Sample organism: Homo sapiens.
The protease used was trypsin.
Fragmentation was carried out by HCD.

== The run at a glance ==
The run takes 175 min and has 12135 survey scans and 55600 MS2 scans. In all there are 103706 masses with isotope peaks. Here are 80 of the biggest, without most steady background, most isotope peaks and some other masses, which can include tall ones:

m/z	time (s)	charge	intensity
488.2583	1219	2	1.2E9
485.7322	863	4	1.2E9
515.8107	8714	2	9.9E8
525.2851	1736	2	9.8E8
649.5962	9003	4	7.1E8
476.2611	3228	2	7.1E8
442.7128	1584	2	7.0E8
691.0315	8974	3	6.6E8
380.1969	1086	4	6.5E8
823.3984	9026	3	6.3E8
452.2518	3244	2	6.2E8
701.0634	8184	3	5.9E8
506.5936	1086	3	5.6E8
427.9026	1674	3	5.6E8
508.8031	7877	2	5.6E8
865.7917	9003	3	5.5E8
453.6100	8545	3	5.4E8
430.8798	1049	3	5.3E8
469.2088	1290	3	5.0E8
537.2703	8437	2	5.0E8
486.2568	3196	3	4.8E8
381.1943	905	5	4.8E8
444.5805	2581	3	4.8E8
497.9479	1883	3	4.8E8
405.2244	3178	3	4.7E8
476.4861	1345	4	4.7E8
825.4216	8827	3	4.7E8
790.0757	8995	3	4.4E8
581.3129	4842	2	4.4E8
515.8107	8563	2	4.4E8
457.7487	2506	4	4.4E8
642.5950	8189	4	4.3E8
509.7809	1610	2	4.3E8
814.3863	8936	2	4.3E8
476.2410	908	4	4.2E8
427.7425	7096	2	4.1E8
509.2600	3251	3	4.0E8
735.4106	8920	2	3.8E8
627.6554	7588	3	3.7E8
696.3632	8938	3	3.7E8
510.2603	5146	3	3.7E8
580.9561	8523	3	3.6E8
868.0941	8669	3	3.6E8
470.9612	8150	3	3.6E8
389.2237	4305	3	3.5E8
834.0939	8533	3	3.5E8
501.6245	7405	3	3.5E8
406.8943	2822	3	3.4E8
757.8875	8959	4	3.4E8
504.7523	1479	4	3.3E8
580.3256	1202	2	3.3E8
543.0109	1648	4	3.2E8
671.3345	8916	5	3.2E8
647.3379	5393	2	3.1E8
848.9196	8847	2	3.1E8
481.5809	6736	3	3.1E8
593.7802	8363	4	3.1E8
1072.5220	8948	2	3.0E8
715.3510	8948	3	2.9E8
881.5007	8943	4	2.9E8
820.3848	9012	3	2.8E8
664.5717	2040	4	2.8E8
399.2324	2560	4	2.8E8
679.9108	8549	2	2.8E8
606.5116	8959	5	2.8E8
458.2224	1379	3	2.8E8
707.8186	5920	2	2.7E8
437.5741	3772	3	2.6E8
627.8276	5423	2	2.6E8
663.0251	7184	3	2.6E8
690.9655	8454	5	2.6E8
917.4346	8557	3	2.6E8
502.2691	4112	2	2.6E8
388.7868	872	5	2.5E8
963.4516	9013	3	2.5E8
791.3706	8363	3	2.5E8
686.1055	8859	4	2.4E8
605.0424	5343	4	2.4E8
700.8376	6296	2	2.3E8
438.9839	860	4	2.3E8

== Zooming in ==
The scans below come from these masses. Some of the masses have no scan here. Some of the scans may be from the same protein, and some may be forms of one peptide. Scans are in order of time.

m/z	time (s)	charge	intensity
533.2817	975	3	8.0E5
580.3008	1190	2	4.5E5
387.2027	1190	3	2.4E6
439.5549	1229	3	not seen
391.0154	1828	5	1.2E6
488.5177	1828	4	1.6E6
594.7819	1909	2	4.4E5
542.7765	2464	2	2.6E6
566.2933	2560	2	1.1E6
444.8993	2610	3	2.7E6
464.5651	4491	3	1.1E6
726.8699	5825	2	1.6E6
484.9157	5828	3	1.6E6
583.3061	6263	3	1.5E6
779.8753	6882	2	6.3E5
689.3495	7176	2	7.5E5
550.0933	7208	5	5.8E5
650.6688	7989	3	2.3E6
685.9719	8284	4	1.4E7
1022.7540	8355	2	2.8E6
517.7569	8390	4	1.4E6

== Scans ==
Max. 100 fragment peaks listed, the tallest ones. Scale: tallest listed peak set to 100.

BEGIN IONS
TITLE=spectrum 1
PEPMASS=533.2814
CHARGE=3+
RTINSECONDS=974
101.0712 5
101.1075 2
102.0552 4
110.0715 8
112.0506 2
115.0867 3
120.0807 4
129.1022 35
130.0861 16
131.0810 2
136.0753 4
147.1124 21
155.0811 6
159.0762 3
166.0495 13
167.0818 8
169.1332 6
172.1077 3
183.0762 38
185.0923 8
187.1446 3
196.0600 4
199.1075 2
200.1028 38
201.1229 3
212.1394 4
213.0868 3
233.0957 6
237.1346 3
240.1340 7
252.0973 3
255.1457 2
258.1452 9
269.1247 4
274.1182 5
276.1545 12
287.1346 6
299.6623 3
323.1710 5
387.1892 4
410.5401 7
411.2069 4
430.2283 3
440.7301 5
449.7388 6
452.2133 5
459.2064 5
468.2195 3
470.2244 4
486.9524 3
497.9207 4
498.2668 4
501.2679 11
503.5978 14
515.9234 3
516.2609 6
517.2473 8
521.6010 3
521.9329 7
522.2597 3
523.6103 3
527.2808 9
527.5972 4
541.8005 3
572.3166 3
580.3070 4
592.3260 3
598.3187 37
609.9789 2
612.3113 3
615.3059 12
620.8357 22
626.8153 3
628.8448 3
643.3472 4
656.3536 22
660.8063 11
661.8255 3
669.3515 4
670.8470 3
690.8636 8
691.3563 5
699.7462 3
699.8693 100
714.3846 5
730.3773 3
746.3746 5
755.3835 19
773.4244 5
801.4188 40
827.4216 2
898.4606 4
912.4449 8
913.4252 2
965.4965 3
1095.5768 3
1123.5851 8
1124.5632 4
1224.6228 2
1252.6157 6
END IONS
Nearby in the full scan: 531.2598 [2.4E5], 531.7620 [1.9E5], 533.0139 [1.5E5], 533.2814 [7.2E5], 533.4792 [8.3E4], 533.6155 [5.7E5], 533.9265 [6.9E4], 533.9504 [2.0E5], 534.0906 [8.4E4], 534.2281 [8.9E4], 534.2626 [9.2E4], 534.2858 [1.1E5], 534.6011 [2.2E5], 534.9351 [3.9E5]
Matched peaks: {"147.1124": "y1 +K", "276.1545": "y2 +E", "501.2679": "y4 +PQ", "598.3187": "y5 +P", "299.6623": "y5(2+)", "669.3515": "y6 +A", "827.4216": "y8 +SA", "541.8005": "y10(2+) +VR", "592.3260": "y11(2+) +T", "620.8357": "y12(2+) +G", "656.3536": "y13(2+) +A", "699.8693": "y14(2+) +S", "200.1028": "b2 +AQ", "287.1346": "b3 +S", "615.3059": "b7", "129.1022": "y1-H2O", "130.0861": "y1-NH3", "258.1452": "y2-H2O", "387.1892": "y3-NH3", "580.3070": "y5-H2O", "690.8636": "y14-H2O(2+)", "691.3563": "y14-NH3(2+)", "755.3835": "y15-NH3(2+)", "183.0762": "b2-NH3", "269.1247": "b3-H2O", "912.4449": "b10-NH3", "172.1077": "a2", "527.2808": "precursor-H2O(3+)", "131.0810": "SA-CO internal", "159.0762": "SA internal", "201.1229": "TV internal", "240.1340": "AAP internal", "323.1710": "PPQ internal", "452.2133": "PPQE internal", "101.0712": "immonium Q", "101.1075": "immonium K", "102.0552": "immonium E"}
Rank 1: AQSAGTVRSAAPPQEK
Reliability: very strong, 99%

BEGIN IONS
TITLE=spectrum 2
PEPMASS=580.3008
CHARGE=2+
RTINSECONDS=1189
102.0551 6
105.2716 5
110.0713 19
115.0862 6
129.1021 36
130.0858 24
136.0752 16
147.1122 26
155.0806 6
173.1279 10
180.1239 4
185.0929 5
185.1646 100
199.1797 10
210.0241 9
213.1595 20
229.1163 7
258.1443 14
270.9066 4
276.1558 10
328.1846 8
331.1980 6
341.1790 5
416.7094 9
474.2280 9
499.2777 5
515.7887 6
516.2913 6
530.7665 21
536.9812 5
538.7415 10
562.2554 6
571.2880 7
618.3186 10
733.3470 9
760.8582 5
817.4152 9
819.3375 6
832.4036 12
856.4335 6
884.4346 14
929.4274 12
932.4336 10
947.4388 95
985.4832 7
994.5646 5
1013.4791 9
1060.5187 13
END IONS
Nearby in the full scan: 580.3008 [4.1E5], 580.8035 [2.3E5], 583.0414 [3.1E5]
Matched peaks: {"147.1122": "y1 +K", "276.1558": "y2 +E", "618.3186": "y5 +RGE", "733.3470": "y6 +D", "832.4036": "y7 +V", "416.7094": "y7(2+)", "947.4388": "y8 +D", "474.2280": "y8(2+)", "1060.5187": "y9 +I", "530.7665": "y9(2+)", "213.1595": "b2 +VI", "328.1846": "b3 +D", "884.4346": "b8", "1013.4791": "b9 +E", "129.1021": "y1-H2O", "130.0858": "y1-NH3", "258.1443": "y2-H2O", "929.4274": "y8-H2O", "341.1790": "b6-NH3(2+)", "185.1646": "a2", "571.2880": "precursor-H2O(2+)", "229.1163": "ID internal", "102.0551": "immonium E"}
Rank 1: VIDVDRGEEK
Reliability: very strong, 99%

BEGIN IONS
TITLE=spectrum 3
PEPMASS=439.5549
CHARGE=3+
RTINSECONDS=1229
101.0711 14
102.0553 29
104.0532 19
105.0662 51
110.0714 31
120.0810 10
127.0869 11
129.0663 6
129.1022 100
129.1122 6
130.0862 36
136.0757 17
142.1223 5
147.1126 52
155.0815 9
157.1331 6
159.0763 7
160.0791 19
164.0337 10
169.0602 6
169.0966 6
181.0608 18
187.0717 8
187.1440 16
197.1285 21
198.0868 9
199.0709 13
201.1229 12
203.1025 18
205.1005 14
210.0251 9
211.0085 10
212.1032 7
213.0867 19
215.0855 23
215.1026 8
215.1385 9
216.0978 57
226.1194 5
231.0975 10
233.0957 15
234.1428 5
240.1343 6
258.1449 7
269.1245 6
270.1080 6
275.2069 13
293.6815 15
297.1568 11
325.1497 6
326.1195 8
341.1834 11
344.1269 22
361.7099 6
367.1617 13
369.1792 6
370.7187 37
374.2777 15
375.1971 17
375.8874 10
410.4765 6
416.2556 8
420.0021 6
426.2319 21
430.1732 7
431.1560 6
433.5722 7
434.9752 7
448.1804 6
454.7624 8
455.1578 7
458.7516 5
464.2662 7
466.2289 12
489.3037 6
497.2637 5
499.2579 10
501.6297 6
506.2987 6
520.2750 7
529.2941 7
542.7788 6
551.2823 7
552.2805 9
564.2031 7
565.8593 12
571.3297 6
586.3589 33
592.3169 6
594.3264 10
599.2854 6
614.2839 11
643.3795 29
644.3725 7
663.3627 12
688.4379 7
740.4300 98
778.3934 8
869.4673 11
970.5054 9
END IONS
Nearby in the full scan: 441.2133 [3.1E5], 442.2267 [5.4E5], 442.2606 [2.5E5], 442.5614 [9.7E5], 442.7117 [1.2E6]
Matched peaks: {"147.1126": "y1 +K", "275.2069": "y2 +K", "374.2777": "y3 +V", "489.3037": "y4 +D", "586.3589": "y5 +P", "293.6815": "y5(2+)", "643.3795": "y6 +G", "740.4300": "y7 +P", "370.7187": "y7(2+)", "869.4673": "y8 +E", "970.5054": "y9 +T", "551.2823": "y10(2+) +M", "216.0978": "b2 +SQ", "448.1804": "b4 +MT", "129.1022": "y1-H2O", "130.0862": "y1-NH3", "361.7099": "y7-H2O(2+)", "426.2319": "y8-H2O(2+)", "542.7788": "y10-NH3(2+)", "198.0868": "b2-H2O", "199.0709": "b2-NH3", "430.1732": "b4-H2O", "431.1560": "b4-NH3", "270.1080": "GPD internal", "367.1617": "PGPD internal", "369.1792": "GPDV internal", "466.2289": "PGPDV internal", "594.3264": "PGPDVK internal", "101.0711": "immonium Q", "102.0553": "immonium E", "104.0532": "immonium M"}
Rank 1: SQMTEPGPDVKK
Reliability: very strong, 99%

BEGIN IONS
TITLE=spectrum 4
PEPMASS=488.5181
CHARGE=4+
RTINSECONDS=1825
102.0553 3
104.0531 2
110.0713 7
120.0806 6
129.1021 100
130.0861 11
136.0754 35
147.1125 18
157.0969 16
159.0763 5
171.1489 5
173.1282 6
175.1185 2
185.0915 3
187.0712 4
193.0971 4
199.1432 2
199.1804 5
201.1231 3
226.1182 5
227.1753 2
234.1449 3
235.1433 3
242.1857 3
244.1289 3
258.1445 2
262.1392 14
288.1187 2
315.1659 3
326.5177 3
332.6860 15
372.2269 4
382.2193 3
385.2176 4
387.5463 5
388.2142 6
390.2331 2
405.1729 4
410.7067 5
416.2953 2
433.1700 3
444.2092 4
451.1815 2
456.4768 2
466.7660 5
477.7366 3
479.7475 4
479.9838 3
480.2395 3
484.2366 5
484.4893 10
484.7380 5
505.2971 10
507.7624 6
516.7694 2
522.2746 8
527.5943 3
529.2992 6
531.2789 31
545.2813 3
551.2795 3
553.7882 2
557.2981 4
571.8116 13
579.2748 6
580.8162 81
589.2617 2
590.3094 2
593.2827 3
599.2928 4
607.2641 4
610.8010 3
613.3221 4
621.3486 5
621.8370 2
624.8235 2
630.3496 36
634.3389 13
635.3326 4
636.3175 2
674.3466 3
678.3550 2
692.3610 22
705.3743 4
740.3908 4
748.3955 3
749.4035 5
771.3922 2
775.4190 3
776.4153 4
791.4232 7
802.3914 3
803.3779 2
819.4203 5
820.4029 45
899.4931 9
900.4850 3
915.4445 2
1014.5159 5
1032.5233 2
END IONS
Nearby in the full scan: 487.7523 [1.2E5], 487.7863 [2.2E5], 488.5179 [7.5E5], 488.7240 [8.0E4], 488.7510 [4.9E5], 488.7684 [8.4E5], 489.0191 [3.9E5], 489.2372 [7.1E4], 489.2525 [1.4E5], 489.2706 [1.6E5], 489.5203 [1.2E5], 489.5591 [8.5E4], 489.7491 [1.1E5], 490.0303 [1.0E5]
Matched peaks: {"147.1125": "y1 +K", "262.1392": "y2 +D", "390.2331": "y3 +K", "776.4153": "y7", "466.7660": "y8(2+) +R", "531.2789": "y9(2+) +E", "580.8162": "y10(2+) +V", "387.5463": "y10(3+)", "630.3496": "y11(2+) +V", "740.3908": "y13(2+) +GY", "613.3221": "y16(3+) +KET", "242.1857": "b2 +LK", "529.2992": "b5 +ETG", "692.3610": "b6 +Y", "791.4232": "b7 +V", "129.1021": "y1-H2O", "130.0861": "y1-NH3", "244.1289": "y2-H2O", "372.2269": "y3-H2O", "522.2746": "y9-H2O(2+)", "571.8116": "y10-H2O(2+)", "621.3486": "y11-H2O(2+)", "621.8370": "y11-NH3(2+)", "674.3466": "b6-H2O", "157.0969": "PS-CO internal", "159.0763": "TG internal", "171.1489": "VV-CO internal", "185.0915": "PS internal", "199.1432": "VV internal", "258.1445": "KE internal", "288.1187": "ETG internal", "385.2176": "VER internal", "451.1815": "ETGY internal", "102.0553": "immonium E", "136.0754": "immonium Y"}
Rank 1: LKETGYVVERPSTTKDK
Reliability: very strong, 99%

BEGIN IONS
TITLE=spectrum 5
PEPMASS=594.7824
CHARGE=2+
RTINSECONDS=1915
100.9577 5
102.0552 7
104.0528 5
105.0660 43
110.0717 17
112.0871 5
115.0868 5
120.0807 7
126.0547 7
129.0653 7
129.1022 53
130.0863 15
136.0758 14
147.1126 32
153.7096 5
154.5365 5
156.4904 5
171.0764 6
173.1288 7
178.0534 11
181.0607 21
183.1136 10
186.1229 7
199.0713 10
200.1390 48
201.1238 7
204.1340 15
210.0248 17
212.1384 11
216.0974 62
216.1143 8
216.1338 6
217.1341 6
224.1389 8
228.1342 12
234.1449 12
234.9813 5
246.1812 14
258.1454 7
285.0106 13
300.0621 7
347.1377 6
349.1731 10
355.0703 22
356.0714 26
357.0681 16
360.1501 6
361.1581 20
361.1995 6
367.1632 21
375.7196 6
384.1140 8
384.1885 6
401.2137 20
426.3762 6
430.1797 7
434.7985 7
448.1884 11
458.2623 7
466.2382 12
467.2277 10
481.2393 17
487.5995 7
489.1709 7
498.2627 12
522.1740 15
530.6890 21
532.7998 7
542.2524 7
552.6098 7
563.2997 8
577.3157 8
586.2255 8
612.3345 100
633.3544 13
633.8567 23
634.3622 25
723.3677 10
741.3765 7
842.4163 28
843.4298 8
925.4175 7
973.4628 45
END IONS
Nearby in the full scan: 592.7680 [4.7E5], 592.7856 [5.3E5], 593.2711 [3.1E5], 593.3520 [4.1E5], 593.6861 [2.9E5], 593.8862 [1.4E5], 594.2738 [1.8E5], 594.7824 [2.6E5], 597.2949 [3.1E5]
Relative to scan 3, the neutral mass is about 128.09 Da lighter. Shared peaks include that scan's b2, b4 and y1. Shifted by that mass: that scan's y3 to 246.1812 (y2 here), y5 to 458.2623 (y4 here), y7 to 612.3345 (y6 here), y8 to 741.3765 (y7 here), y9 to 842.4163 (y8 here).
Matched peaks: {"147.1126": "y1 +K", "246.1812": "y2 +V", "458.2623": "y4 +PD", "258.1454": "y5(2+) +G", "612.3345": "y6 +P", "741.3765": "y7 +E", "842.4163": "y8 +T", "973.4628": "y9 +M", "216.0974": "b2 +SQ", "347.1377": "b3 +M", "448.1884": "b4 +T", "129.1022": "y1-H2O", "130.0863": "y1-NH3", "723.3677": "y7-H2O", "199.0713": "b2-NH3", "430.1797": "b4-H2O", "367.1632": "PGPD internal", "102.0552": "immonium E", "104.0528": "immonium M"}
Rank 1: SQMTEPGPDVK
Reliability: very strong, 99%

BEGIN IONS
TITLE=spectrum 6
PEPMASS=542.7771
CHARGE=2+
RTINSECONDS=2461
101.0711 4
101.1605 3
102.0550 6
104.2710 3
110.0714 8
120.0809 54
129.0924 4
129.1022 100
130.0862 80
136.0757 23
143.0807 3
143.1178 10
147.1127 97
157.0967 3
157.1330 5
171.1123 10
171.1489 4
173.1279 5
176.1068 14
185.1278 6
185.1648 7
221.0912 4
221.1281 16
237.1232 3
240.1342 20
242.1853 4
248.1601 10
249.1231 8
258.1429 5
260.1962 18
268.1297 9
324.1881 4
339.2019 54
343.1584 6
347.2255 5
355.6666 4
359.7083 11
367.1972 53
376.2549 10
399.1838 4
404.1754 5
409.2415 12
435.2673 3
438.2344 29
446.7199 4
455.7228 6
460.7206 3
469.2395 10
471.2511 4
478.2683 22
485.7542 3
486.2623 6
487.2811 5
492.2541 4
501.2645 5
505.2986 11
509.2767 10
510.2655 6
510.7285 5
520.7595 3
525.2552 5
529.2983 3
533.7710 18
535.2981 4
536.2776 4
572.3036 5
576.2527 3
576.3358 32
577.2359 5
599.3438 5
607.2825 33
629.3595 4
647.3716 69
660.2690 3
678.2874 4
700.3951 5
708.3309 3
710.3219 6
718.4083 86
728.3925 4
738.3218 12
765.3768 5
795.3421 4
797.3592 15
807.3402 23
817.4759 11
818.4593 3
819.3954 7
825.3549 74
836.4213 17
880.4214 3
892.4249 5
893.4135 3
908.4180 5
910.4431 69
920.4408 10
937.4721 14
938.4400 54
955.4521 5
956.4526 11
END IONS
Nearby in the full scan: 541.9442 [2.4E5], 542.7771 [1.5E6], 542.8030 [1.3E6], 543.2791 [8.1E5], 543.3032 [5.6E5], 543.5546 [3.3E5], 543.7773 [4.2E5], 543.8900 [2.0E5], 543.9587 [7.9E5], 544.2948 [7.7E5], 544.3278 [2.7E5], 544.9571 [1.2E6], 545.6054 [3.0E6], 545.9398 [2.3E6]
Matched peaks: {"147.1127": "y1 +K", "260.1962": "y2 +L", "347.2255": "y3 +S", "478.2683": "y4 +M", "836.4213": "y7 +SRD", "937.4721": "y8 +T", "469.2395": "y8(2+)", "249.1231": "b2 +FT", "492.2541": "b4 +SR", "607.2825": "b5 +D", "738.3218": "b6 +M", "825.3549": "b7 +S", "938.4400": "b8 +L", "129.1022": "y1-H2O", "130.0862": "y1-NH3", "242.1853": "y2-H2O", "819.3954": "y7-NH3", "807.3402": "b7-H2O", "404.1754": "b7-H2O(2+)", "460.7206": "b8-H2O(2+)", "221.1281": "a2", "797.3592": "a7", "910.4431": "a8", "533.7710": "precursor-H2O(2+)", "120.0809": "immonium F"}
Rank 1: FTSRDMSLK
Reliability: very strong, 99%

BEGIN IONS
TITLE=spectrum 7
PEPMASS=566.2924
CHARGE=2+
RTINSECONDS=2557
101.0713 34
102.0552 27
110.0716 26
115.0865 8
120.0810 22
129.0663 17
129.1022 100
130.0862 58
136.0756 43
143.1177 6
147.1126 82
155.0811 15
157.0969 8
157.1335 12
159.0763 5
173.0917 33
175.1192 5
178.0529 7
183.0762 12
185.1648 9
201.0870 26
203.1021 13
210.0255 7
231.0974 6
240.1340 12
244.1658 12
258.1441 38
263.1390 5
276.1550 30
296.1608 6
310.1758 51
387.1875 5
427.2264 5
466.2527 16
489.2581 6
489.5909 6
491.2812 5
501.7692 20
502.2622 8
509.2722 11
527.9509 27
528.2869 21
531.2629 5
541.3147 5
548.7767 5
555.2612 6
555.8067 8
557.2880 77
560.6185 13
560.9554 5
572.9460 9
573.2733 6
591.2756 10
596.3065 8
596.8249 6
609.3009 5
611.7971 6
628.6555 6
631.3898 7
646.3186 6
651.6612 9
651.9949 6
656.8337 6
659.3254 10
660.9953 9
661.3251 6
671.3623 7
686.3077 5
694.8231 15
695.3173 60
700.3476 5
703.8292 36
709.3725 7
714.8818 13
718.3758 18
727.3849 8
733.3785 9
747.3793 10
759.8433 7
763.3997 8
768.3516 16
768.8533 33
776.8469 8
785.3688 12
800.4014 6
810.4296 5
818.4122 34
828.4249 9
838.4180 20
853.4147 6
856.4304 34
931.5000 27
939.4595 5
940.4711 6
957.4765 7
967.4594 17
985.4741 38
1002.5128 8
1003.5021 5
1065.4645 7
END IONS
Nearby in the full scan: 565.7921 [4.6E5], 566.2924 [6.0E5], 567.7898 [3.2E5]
Matched peaks: {"147.1126": "y1 +K", "276.1550": "y2 +E", "591.2756": "y4 +WE", "747.3793": "y5 +R", "818.4122": "y6 +A", "931.5000": "y7 +L", "466.2527": "y7(2+)", "501.7692": "y8(2+) +A", "201.0870": "b2 +EA", "541.3147": "b5 +LAR", "727.3849": "b6 +W", "856.4304": "b7 +E", "985.4741": "b8 +E", "129.1022": "y1-H2O", "130.0862": "y1-NH3", "258.1441": "y2-H2O", "387.1875": "y3-H2O", "800.4014": "y6-H2O", "183.0762": "b2-H2O", "296.1608": "b3-H2O", "709.3725": "b6-H2O", "838.4180": "b7-H2O", "967.4594": "b8-H2O", "102.0552": "a1", "173.0917": "a2", "957.4765": "a8", "557.2880": "precursor-H2O(2+)"}
Rank 1: EALARWEEK
Reliability: very strong, 99%

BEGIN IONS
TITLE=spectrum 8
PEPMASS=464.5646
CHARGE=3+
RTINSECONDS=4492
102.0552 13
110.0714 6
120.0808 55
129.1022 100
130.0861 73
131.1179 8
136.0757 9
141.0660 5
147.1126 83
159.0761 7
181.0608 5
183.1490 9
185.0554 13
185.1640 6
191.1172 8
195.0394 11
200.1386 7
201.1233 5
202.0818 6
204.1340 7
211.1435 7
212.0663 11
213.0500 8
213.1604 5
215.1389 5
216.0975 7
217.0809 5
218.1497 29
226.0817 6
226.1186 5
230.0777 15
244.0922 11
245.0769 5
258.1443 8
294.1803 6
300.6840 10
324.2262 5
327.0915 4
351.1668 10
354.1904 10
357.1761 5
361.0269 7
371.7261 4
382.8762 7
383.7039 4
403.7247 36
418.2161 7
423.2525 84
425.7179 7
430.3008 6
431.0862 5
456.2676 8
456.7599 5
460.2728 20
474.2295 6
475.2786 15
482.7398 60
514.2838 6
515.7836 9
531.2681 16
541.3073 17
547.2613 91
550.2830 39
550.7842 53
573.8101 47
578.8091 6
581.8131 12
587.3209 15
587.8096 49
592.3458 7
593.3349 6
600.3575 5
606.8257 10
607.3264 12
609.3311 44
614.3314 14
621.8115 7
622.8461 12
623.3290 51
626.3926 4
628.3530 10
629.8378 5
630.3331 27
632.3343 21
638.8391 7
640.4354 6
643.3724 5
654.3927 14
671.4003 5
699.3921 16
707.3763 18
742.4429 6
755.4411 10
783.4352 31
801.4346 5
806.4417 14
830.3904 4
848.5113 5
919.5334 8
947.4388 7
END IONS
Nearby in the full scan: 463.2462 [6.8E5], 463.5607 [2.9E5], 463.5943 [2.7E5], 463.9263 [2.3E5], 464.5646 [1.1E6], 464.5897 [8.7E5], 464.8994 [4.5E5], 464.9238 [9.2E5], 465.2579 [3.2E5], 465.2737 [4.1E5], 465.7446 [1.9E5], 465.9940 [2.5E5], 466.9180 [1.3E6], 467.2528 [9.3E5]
Matched peaks: {"147.1126": "y1 +K", "204.1340": "y2 +G", "351.1668": "y3 +M[Oxidation]", "592.3458": "y5 +KI", "707.3763": "y6 +D", "354.1904": "y6(2+)", "806.4417": "y7 +V", "403.7247": "y7(2+)", "919.5334": "y8 +I", "460.2728": "y8(2+)", "581.8131": "y10(2+) +NE", "638.8391": "y11(2+) +N", "230.0777": "b2 +DN", "129.1022": "y1-H2O", "130.0861": "y1-NH3", "643.3724": "y6-CH4SO", "742.4429": "y7-CH4SO", "371.7261": "y7-CH4SO(2+)", "515.7836": "y9-H2O(2+)", "629.8378": "y11-H2O(2+)", "212.0663": "b2-H2O", "213.0500": "b2-NH3", "327.0915": "b3-NH3", "202.0818": "a2", "357.1761": "NEI internal", "102.0552": "immonium E"}
Rank 1: DNNEIVDKIM[Oxidation]GK
Reliability: very strong, 99%

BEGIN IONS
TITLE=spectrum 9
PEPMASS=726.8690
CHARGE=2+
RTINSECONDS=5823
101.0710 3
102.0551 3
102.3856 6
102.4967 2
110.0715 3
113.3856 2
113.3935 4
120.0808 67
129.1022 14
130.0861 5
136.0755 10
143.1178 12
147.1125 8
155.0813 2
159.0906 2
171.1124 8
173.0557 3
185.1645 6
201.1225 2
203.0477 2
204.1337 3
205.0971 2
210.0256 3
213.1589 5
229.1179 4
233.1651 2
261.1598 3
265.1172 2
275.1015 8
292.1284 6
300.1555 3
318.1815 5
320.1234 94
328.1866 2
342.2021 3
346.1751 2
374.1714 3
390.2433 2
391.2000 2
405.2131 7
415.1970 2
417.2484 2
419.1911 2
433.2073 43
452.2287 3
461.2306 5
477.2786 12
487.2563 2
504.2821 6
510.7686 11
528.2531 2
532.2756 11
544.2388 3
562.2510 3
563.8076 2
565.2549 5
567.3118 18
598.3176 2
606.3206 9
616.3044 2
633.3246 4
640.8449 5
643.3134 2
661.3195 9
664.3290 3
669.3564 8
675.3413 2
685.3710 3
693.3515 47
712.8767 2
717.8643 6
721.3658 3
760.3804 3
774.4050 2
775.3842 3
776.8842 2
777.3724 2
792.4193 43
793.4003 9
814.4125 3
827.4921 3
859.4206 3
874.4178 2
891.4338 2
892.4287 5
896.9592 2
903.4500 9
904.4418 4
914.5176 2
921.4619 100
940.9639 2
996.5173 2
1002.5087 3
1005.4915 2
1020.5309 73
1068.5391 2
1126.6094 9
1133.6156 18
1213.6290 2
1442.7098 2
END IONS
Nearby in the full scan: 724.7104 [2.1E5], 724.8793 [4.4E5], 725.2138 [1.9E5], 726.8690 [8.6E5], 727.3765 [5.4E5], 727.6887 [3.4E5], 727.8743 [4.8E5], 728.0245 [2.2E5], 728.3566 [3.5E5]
Matched peaks: {"147.1125": "y1 +K", "390.2433": "y3 +SR", "477.2786": "y4 +S", "606.3206": "y5 +E", "693.3515": "y6 +S", "792.4193": "y7 +V", "921.4619": "y8 +E", "461.2306": "y8(2+)", "1020.5309": "y9 +V", "510.7686": "y9(2+)", "1133.6156": "y10 +L", "567.3118": "y10(2+)", "640.8449": "y11(2+) +F", "669.3564": "y12(2+) +G", "173.0557": "b2 +DG", "320.1234": "b3 +F", "433.2073": "b4 +L", "532.2756": "b5 +V", "661.3195": "b6 +E", "760.3804": "b7 +V", "129.1022": "y1-H2O", "130.0861": "y1-NH3", "675.3413": "y6-H2O", "774.4050": "y7-H2O", "903.4500": "y8-H2O", "904.4418": "y8-NH3", "452.2287": "y8-H2O(2+)", "415.1970": "b4-H2O", "643.3134": "b6-H2O", "292.1284": "a3", "405.2131": "a4", "504.2821": "a5", "633.3246": "a6", "717.8643": "precursor-H2O(2+)", "185.1645": "LV-CO internal", "201.1225": "VE-CO internal", "205.0971": "GF internal", "213.1589": "LV internal", "229.1179": "VE internal", "233.1651": "FL-CO internal", "261.1598": "FL internal", "318.1815": "GFL internal", "328.1866": "VEV internal", "342.2021": "LVE internal", "417.2484": "GFLV internal", "102.0551": "immonium E", "120.0808": "immonium F"}
Rank 1: DGFLVEVSESSRK
Reliability: very strong, 99%
Further peaks fit a co-eluting peptide: AVEYFQDNSPDSPELNKVK (3+), giving b2 171.1124, b3 300.1555, y7 827.4921, y10 1126.6094, y13 1442.7098

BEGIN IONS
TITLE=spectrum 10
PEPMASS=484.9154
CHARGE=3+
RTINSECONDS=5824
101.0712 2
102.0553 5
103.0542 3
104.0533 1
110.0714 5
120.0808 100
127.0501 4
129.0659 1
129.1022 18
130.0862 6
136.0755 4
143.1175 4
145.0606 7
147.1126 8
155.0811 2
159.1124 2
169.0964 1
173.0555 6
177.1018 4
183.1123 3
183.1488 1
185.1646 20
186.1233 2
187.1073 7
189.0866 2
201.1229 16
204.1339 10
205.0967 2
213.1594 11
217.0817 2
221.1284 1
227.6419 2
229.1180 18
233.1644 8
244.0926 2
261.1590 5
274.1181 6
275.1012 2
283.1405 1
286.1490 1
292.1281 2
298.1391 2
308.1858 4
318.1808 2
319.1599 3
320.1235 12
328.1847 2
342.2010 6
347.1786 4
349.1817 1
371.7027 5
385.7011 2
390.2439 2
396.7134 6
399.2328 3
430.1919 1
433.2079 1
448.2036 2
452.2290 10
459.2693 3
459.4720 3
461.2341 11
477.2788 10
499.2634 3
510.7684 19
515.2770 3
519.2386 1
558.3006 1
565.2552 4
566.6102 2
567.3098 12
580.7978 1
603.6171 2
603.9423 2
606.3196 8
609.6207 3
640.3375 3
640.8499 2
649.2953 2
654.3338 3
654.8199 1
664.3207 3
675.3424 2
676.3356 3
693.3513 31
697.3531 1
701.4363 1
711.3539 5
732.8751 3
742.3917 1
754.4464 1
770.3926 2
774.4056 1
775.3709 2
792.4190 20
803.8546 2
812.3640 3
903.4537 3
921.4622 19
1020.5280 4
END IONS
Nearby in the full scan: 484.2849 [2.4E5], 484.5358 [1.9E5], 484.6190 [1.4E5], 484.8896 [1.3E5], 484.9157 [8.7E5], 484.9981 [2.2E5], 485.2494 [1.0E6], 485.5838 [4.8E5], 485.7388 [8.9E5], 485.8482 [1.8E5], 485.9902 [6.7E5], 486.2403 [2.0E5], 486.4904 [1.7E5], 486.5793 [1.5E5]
The same neutral mass as scan 9, in a different charge state and at about the same time. The peaks in common include scan 9's y6, y7, y8, y8(2+), y9, y9(2+), y10(2+) and y11(2+).
Matched peaks: {"147.1126": "y1 +K", "390.2439": "y3 +SR", "477.2788": "y4 +S", "606.3196": "y5 +E", "693.3513": "y6 +S", "347.1786": "y6(2+)", "792.4190": "y7 +V", "396.7134": "y7(2+)", "921.4622": "y8 +E", "461.2341": "y8(2+)", "1020.5280": "y9 +V", "510.7684": "y9(2+)", "567.3098": "y10(2+) +L", "640.8499": "y11(2+) +F", "173.0555": "b2 +DG", "320.1235": "b3 +F", "433.2079": "b4 +L", "129.1022": "y1-H2O", "130.0862": "y1-NH3", "459.2693": "y4-H2O", "675.3424": "y6-H2O", "774.4056": "y7-H2O", "903.4537": "y8-H2O", "452.2290": "y8-H2O(2+)", "558.3006": "y10-H2O(2+)", "145.0606": "a2", "292.1281": "a3", "159.1124": "VS-CO internal", "169.0964": "VS-H2O internal", "177.1018": "GF-CO internal", "185.1646": "LV-CO internal", "187.1073": "VS internal", "189.0866": "SE-CO internal", "201.1229": "VE-CO internal", "205.0967": "GF internal", "213.1594": "LV internal", "217.0817": "SE internal", "229.1180": "VE internal", "233.1644": "FL-CO internal", "261.1590": "FL internal", "318.1808": "GFL internal", "328.1847": "VEV internal", "342.2010": "LVE internal", "102.0553": "immonium E", "120.0808": "immonium F"}
Rank 1: DGFLVEVSESSRK
Reliability: very strong, 99%

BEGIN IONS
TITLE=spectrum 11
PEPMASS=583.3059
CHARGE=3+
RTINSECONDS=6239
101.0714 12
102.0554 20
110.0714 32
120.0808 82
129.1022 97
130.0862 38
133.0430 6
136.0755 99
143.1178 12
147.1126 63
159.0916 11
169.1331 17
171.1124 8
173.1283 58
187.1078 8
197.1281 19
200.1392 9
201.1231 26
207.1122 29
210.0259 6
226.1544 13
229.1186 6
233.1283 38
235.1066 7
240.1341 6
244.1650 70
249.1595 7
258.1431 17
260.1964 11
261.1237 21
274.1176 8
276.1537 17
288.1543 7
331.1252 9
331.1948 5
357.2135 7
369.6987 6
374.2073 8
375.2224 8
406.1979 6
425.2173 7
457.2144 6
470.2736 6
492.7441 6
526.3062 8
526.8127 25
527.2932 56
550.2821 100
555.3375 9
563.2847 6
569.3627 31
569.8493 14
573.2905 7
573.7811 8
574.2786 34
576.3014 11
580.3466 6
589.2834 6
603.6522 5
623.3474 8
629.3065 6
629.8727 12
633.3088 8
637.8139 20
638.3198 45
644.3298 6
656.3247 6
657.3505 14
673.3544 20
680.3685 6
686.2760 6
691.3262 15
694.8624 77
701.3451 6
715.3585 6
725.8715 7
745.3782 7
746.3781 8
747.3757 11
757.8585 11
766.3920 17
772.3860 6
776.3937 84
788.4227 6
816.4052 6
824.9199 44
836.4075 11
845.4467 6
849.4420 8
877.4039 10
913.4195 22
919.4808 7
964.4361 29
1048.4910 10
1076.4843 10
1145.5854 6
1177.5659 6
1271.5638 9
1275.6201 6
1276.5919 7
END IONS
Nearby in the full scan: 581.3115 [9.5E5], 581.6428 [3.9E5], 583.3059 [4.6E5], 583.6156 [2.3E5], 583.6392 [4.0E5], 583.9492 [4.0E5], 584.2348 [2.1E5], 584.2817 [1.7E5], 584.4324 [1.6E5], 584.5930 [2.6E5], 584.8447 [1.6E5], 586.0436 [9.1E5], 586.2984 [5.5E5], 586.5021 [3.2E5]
Matched peaks: {"147.1126": "y1 +K", "276.1537": "y2 +E", "375.2224": "y3 +V", "633.3088": "y5 +EE", "638.3198": "y10(2+)", "694.8624": "y11(2+) +I", "776.3937": "y12(2+) +Y", "824.9199": "y13(2+) +P", "550.2821": "y13(3+)", "197.1281": "b2 +VP", "129.1022": "y1-H2O", "130.0862": "y1-NH3", "258.1431": "y2-H2O", "357.2135": "y3-H2O", "816.4052": "y13-NH3(2+)", "169.1331": "a2", "374.2073": "PYI internal", "101.0714": "immonium Q", "102.0554": "immonium E", "133.0430": "immonium C(cam)", "136.0755": "immonium Y"}
Rank 1: VPYIVRQC[Carbamidomethyl]VEEVEK
Reliability: very strong, 99%

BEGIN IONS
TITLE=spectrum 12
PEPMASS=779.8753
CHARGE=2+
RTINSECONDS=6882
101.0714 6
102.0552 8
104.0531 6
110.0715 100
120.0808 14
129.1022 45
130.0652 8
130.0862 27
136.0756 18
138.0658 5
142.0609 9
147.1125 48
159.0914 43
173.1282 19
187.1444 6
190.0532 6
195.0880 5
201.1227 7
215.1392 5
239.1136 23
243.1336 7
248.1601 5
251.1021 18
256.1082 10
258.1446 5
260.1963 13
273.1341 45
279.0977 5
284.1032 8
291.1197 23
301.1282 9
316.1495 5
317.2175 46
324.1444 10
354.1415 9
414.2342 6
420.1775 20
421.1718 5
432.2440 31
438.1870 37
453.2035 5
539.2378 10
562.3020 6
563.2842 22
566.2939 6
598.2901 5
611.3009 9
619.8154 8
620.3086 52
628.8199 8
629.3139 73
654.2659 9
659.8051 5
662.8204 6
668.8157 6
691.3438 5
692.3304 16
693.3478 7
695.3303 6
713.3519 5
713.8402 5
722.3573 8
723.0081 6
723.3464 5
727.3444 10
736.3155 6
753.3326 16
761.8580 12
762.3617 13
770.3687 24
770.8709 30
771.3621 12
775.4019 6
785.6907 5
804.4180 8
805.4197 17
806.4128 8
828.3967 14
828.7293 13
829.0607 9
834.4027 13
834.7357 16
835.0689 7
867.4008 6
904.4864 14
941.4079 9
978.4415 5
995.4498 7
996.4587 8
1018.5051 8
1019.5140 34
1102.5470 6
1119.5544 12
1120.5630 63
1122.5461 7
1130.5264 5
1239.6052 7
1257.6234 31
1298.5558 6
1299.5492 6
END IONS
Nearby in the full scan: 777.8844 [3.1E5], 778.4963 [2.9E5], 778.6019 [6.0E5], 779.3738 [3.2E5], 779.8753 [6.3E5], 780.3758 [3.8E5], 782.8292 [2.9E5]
Matched peaks: {"147.1125": "y1 +K", "260.1963": "y2 +I", "317.2175": "y3 +G", "432.2440": "y4 +N[Deamidated]", "563.2842": "y5 +M", "692.3304": "y6 +E", "805.4197": "y7 +I", "904.4864": "y8 +V", "1019.5140": "y9 +D", "1120.5630": "y10 +T", "1257.6234": "y11 +H", "629.3139": "y11(2+)", "722.3573": "y12(2+) +W", "301.1282": "b2 +NW", "438.1870": "b3 +H", "539.2378": "b4 +T", "654.2659": "b5 +D", "753.3326": "b6 +V", "995.4498": "b8 +IE", "1298.5558": "b11 +MN[Deamidated]G", "129.1022": "y1-H2O", "130.0862": "y1-NH3", "414.2342": "y4-H2O", "1102.5470": "y10-H2O", "1239.6052": "y11-H2O", "620.3086": "y11-H2O(2+)", "713.3519": "y12-H2O(2+)", "713.8402": "y12-NH3(2+)", "284.1032": "b2-NH3", "420.1775": "b3-H2O", "736.3155": "b6-NH3", "978.4415": "b8-NH3", "273.1341": "a2", "770.3687": "precursor-H2O(2+)", "770.8709": "precursor-NH3(2+)", "215.1392": "IE-CO internal", "239.1136": "HT internal", "243.1336": "IE internal", "316.1495": "TDV internal", "324.1444": "WH internal", "354.1415": "HTD internal", "102.0552": "immonium E", "104.0531": "immonium M", "110.0715": "immonium H", "159.0914": "immonium W", "996.4587": "b8 M+1", "1299.5492": "b11 M+1"}
Rank 1: NWHTDVIEMN[Deamidated]GIK at M+1
Reliability: strong, 90%

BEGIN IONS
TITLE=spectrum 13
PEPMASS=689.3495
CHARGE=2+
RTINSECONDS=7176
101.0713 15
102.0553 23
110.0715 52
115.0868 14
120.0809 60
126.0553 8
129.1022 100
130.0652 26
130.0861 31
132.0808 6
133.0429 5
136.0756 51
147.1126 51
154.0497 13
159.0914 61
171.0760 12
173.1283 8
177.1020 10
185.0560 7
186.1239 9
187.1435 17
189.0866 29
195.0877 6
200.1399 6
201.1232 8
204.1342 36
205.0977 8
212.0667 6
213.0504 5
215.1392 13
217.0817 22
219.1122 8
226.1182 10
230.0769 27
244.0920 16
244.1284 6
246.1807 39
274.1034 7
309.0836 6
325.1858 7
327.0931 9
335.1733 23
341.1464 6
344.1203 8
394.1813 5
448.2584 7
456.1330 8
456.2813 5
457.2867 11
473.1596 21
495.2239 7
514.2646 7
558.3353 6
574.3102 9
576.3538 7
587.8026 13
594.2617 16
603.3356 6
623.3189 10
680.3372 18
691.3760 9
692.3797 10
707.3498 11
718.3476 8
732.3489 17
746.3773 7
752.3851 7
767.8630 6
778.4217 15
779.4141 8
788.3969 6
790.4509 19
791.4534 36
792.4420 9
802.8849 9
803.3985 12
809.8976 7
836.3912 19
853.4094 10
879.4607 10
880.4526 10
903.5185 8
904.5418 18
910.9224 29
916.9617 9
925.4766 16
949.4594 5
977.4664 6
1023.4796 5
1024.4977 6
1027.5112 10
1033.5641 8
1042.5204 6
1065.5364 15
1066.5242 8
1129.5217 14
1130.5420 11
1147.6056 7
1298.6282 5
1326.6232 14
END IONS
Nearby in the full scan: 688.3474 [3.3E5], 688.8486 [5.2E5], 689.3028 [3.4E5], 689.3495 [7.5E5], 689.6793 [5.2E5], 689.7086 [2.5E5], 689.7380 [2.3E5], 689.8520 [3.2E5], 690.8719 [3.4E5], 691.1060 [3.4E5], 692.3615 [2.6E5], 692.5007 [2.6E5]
Matched peaks: {"147.1126": "y1 +K", "204.1342": "y2 +G", "335.1733": "y3 +M", "448.2584": "y4 +I", "576.3538": "y5 +K", "691.3760": "y6 +D", "790.4509": "y7 +V", "230.0769": "b2 +DN", "344.1203": "b3 +N", "473.1596": "b4 +E", "129.1022": "y1-H2O", "130.0861": "y1-NH3", "186.1239": "y2-H2O", "212.0667": "b2-H2O", "213.0504": "b2-NH3", "327.0931": "b3-NH3", "456.1330": "b4-NH3", "1024.4977": "b9-NH3", "102.0553": "immonium E", "692.3797": "y6 M+1", "791.4534": "y7 M+1"}
Rank 1: DNNEIVDKIMGK at M+2
Reliability: very strong, 99%

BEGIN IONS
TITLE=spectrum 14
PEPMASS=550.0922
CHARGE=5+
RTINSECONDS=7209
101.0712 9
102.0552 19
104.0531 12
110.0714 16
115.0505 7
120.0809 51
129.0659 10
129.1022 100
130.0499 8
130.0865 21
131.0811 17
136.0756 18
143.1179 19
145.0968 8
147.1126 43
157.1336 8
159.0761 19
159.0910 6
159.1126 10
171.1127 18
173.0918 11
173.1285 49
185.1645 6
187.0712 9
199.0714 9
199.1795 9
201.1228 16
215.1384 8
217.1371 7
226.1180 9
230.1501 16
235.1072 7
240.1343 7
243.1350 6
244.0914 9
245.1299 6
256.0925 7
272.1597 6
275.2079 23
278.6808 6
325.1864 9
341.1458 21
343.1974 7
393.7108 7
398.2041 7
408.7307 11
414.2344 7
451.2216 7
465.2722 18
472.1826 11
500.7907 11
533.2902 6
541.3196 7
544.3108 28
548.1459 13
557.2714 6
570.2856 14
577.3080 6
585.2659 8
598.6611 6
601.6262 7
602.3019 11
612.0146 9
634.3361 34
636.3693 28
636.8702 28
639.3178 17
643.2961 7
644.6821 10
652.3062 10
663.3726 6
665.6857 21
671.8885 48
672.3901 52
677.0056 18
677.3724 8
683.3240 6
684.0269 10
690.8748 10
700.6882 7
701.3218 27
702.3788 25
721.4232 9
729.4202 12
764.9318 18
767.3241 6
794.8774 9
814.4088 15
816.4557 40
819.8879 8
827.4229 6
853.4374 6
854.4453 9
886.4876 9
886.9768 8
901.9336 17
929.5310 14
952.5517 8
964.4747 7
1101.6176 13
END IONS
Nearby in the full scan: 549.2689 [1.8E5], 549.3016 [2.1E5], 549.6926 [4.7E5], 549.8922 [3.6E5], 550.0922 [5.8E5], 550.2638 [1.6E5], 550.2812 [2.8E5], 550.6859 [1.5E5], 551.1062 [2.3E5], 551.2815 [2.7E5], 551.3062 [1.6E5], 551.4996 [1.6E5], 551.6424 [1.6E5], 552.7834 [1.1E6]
Matched peaks: {"147.1126": "y1 +K", "275.2079": "y2 +K", "544.3108": "y5 +PGD", "729.4202": "y7 +GK", "816.4557": "y8 +S", "408.7307": "y8(2+)", "929.5310": "y9 +I", "465.2722": "y9(2+)", "500.7907": "y10(2+) +A", "1101.6176": "y11 +T", "636.3693": "y13(2+) +GI", "671.8885": "y14(2+) +A", "721.4232": "y15(2+) +V", "764.9318": "y16(2+) +S", "886.4876": "y19(2+) +GGE", "230.1501": "b2 +TK", "570.2856": "b5 +PQD", "701.3218": "b6 +M", "814.4088": "b7 +I", "451.2216": "b8(2+) +S", "964.4747": "b20(2+)", "129.1022": "y1-H2O", "130.0865": "y1-NH3", "663.3726": "y14-NH3(2+)", "683.3240": "b6-H2O", "643.2961": "b13-NH3(2+)", "244.0914": "GGE internal", "272.1597": "ISA internal", "341.1458": "PQD internal", "343.1974": "AGIT internal", "398.2041": "KPGD internal", "472.1826": "PQDM internal", "585.2659": "PQDMI internal", "101.0712": "immonium Q", "102.0552": "immonium E", "104.0531": "immonium M", "636.8702": "y13(2+) M+1", "672.3901": "y14(2+) M+1"}
Rank 1: TKPQDMISAGGESVAGITAISGKPGDKK at M+3
Reliability: very strong, 99%

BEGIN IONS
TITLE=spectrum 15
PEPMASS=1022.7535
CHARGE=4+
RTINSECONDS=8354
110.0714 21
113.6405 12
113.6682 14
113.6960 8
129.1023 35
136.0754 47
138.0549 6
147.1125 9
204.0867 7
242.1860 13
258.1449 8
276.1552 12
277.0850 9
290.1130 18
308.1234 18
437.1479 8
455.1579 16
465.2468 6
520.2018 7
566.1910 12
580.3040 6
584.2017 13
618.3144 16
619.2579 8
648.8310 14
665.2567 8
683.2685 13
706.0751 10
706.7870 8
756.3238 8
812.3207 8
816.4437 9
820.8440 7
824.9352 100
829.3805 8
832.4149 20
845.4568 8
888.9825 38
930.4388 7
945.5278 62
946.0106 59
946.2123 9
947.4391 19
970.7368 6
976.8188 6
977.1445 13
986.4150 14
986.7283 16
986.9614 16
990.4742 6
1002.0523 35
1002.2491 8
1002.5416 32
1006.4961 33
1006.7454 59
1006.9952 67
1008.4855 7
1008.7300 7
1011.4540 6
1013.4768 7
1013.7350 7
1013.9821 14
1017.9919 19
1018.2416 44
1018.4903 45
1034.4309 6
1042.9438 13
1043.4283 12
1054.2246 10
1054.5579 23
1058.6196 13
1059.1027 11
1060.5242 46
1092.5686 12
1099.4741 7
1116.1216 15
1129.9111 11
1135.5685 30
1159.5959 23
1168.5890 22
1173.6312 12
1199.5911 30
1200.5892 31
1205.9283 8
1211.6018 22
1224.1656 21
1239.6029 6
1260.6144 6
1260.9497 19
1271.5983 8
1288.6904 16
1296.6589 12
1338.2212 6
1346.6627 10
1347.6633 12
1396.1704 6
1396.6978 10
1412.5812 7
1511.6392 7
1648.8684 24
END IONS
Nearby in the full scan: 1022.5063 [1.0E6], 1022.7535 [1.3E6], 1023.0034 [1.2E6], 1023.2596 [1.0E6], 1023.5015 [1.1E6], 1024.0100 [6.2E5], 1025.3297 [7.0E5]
Matched peaks: {"147.1125": "y1 +K", "276.1552": "y2 +E", "618.3144": "y5 +RGE", "832.4149": "y7 +VD", "947.4391": "y8 +D", "1060.5242": "y9 +I", "1159.5959": "y10 +V", "580.3040": "y10(2+)", "1296.6589": "y11 +H", "648.8310": "y11(2+)", "1648.8684": "y15", "824.9352": "y15(2+)", "888.9825": "y16(2+) +K", "945.5278": "y17(2+) +L", "1002.0523": "y18(2+) +I", "1058.6196": "y19(2+) +L", "706.0751": "y19(3+)", "1116.1216": "y20(2+) +D", "1173.6312": "y21(2+) +D", "1224.1656": "y22(2+) +T", "816.4437": "y22(3+)", "1288.6904": "y23(2+) +E", "1338.2212": "y24(2+) +V", "1054.2246": "y28(3+)", "1092.5686": "y29(3+) +D", "1135.5685": "y30(3+) +E", "1168.5890": "y31(3+) +V", "1211.6018": "y32(3+) +E", "1260.6144": "y33(3+) +M[Oxidation]", "308.1234": "b3 +GSY", "455.1579": "b4 +M[Oxidation]", "584.2017": "b5 +E", "683.2685": "b6 +V", "812.3207": "b7 +E", "1412.5812": "b12", "706.7870": "b12(2+)", "1511.6392": "b13 +V", "756.3238": "b13(2+)", "820.8440": "b14(2+) +E", "986.4150": "b17(2+) +TDD", "1042.9438": "b18(2+) +L", "1099.4741": "b19(2+) +I", "1346.6627": "b24(2+)", "1396.1704": "b25(2+) +V", "976.8188": "b26(3+) +H", "129.1023": "y1-H2O", "258.1449": "y2-H2O", "290.1130": "b3-H2O", "437.1479": "b4-H2O", "520.2018": "b5-CH4SO", "566.1910": "b5-H2O", "665.2567": "b6-H2O", "1034.4309": "b18-NH3(2+)", "1006.4961": "precursor-CH4SO(4+)", "1017.9919": "precursor-H2O(4+)", "1018.2416": "precursor-NH3(4+)", "242.1860": "LK internal", "277.0850": "M[Oxidation]E internal", "465.2468": "HVID internal", "110.0714": "immonium H", "136.0754": "immonium Y", "977.1445": "b26(3+) M+1", "1006.7454": "precursor-CH4SO(4+) M+1", "1006.9952": "precursor-CH4SO(4+) M+2", "1018.4903": "precursor-NH3(4+) M+1", "1054.5579": "y28(3+) M+1", "1260.9497": "y33(3+) M+1"}
Rank 1: GSYM[Oxidation]EVEDNRSQVETDDLILKPGVVHVIDVDRGEEK at M+1
Reliability: very strong, 99%

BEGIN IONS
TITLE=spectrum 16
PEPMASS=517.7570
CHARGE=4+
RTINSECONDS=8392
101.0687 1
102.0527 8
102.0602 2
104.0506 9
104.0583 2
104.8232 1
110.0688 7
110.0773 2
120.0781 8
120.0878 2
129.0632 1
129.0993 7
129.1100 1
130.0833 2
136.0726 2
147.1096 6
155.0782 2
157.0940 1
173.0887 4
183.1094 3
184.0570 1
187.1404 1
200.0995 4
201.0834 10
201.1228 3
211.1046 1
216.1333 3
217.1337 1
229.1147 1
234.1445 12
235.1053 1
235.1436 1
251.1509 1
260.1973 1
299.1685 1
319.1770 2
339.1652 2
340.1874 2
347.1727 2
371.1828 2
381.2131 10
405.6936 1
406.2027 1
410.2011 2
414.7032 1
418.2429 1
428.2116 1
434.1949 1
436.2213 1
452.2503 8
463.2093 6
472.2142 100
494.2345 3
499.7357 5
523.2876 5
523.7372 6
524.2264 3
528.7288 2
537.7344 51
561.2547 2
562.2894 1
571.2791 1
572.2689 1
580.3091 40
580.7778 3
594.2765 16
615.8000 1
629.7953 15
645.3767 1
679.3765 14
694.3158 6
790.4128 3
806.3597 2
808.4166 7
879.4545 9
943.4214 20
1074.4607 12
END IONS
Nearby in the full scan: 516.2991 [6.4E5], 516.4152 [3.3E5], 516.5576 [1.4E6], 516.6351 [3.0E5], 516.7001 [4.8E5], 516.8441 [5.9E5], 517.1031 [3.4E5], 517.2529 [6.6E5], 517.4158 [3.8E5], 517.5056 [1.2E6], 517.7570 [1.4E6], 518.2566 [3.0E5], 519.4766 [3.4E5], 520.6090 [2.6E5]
Matched peaks: {"234.1445": "y2 +SK", "381.2131": "y3 +F", "452.2503": "y4 +A", "523.2876": "y5 +A", "580.3091": "y6 +G", "679.3765": "y7 +V", "808.4166": "y8 +E", "879.4545": "y9 +A", "562.2894": "y11(2+) +MI", "371.1828": "b7(2+)", "414.7032": "b8(2+) +S", "943.4214": "b9 +D", "472.2142": "b9(2+)", "1074.4607": "b10 +M", "537.7344": "b10(2+)", "594.2765": "b11(2+) +I", "629.7953": "b12(2+) +A", "694.3158": "b13(2+) +E", "463.2093": "b13(3+)", "216.1333": "y2-H2O", "790.4128": "y8-H2O", "405.6936": "b8-H2O(2+)", "528.7288": "b10-H2O(2+)", "235.1053": "FS internal", "299.1685": "VGAA internal", "347.1727": "GAAF internal", "104.0506": "immonium M", "110.0688": "immonium H"}
Rank 1: HGRSTTTSDMIAEVGAAFSK at M+2
Reliability: very strong, 99%

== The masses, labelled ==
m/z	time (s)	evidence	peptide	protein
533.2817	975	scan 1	AQSAGTVRSAAPPQEK	CAST
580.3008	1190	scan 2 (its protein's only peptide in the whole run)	VIDVDRGEEK	AQP4 (rests on one peptide)
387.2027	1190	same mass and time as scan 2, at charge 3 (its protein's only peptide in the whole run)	VIDVDRGEEK	AQP4 (rests on one peptide)
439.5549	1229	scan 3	SQMTEPGPDVKK	IMPACT
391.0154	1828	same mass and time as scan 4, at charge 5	LKETGYVVERPSTTKDK	BCLAF1
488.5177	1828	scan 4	LKETGYVVERPSTTKDK	BCLAF1
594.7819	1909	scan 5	SQMTEPGPDVK	IMPACT
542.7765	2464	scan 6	FTSRDMSLK	ABR
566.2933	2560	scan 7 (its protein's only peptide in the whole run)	EALARWEEK	DNAL1 (rests on one peptide)
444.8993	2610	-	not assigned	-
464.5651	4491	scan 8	DNNEIVDKIM[Oxidation]GK	ABR
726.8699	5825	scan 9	DGFLVEVSESSRK	ABR
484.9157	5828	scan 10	DGFLVEVSESSRK	ABR
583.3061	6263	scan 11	VPYIVRQC[Carbamidomethyl]VEEVEK	ABR
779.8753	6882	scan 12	NWHTDVIEMN[Deamidated]GIK at M+1	ABR
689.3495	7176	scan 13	DNNEIVDKIMGK at M+2	ABR
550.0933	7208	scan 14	TKPQDMISAGGESVAGITAISGKPGDKK at M+3	CAST
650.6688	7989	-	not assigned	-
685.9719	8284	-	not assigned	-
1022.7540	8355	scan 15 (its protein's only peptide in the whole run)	GSYM[Oxidation]EVEDNRSQVETDDLILKPGVVHVIDVDRGEEK at M+1	AQP4 (rests on one peptide)
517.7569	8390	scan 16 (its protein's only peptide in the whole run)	HGRSTTTSDMIAEVGAAFSK at M+2	NAXD (rests on one peptide)

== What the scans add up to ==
- Scans 1 and 14: 2 peptides of Calpastatin (CAST, P20810). These scans cover residues 101-128 and 262-277 of its 708 residues.
- Scans 2 and 15: 2 peptides of Aquaporin-4 (AQP4, P55087). These scans cover residues 275-310 of its 323 residues.
- Scans 3 and 5: 2 peptides of Protein IMPACT (IMPACT, Q9P2X3). These scans cover residues 117-128 of its 320 residues.
- Scans 6, 8, 9, 10, 11, 12 and 13: 5 peptides of Active breakpoint cluster region-related protein (ABR, Q12979). These scans cover residues 305-317, 582-593, 607-619, 626-634 and 660-673 of its 859 residues.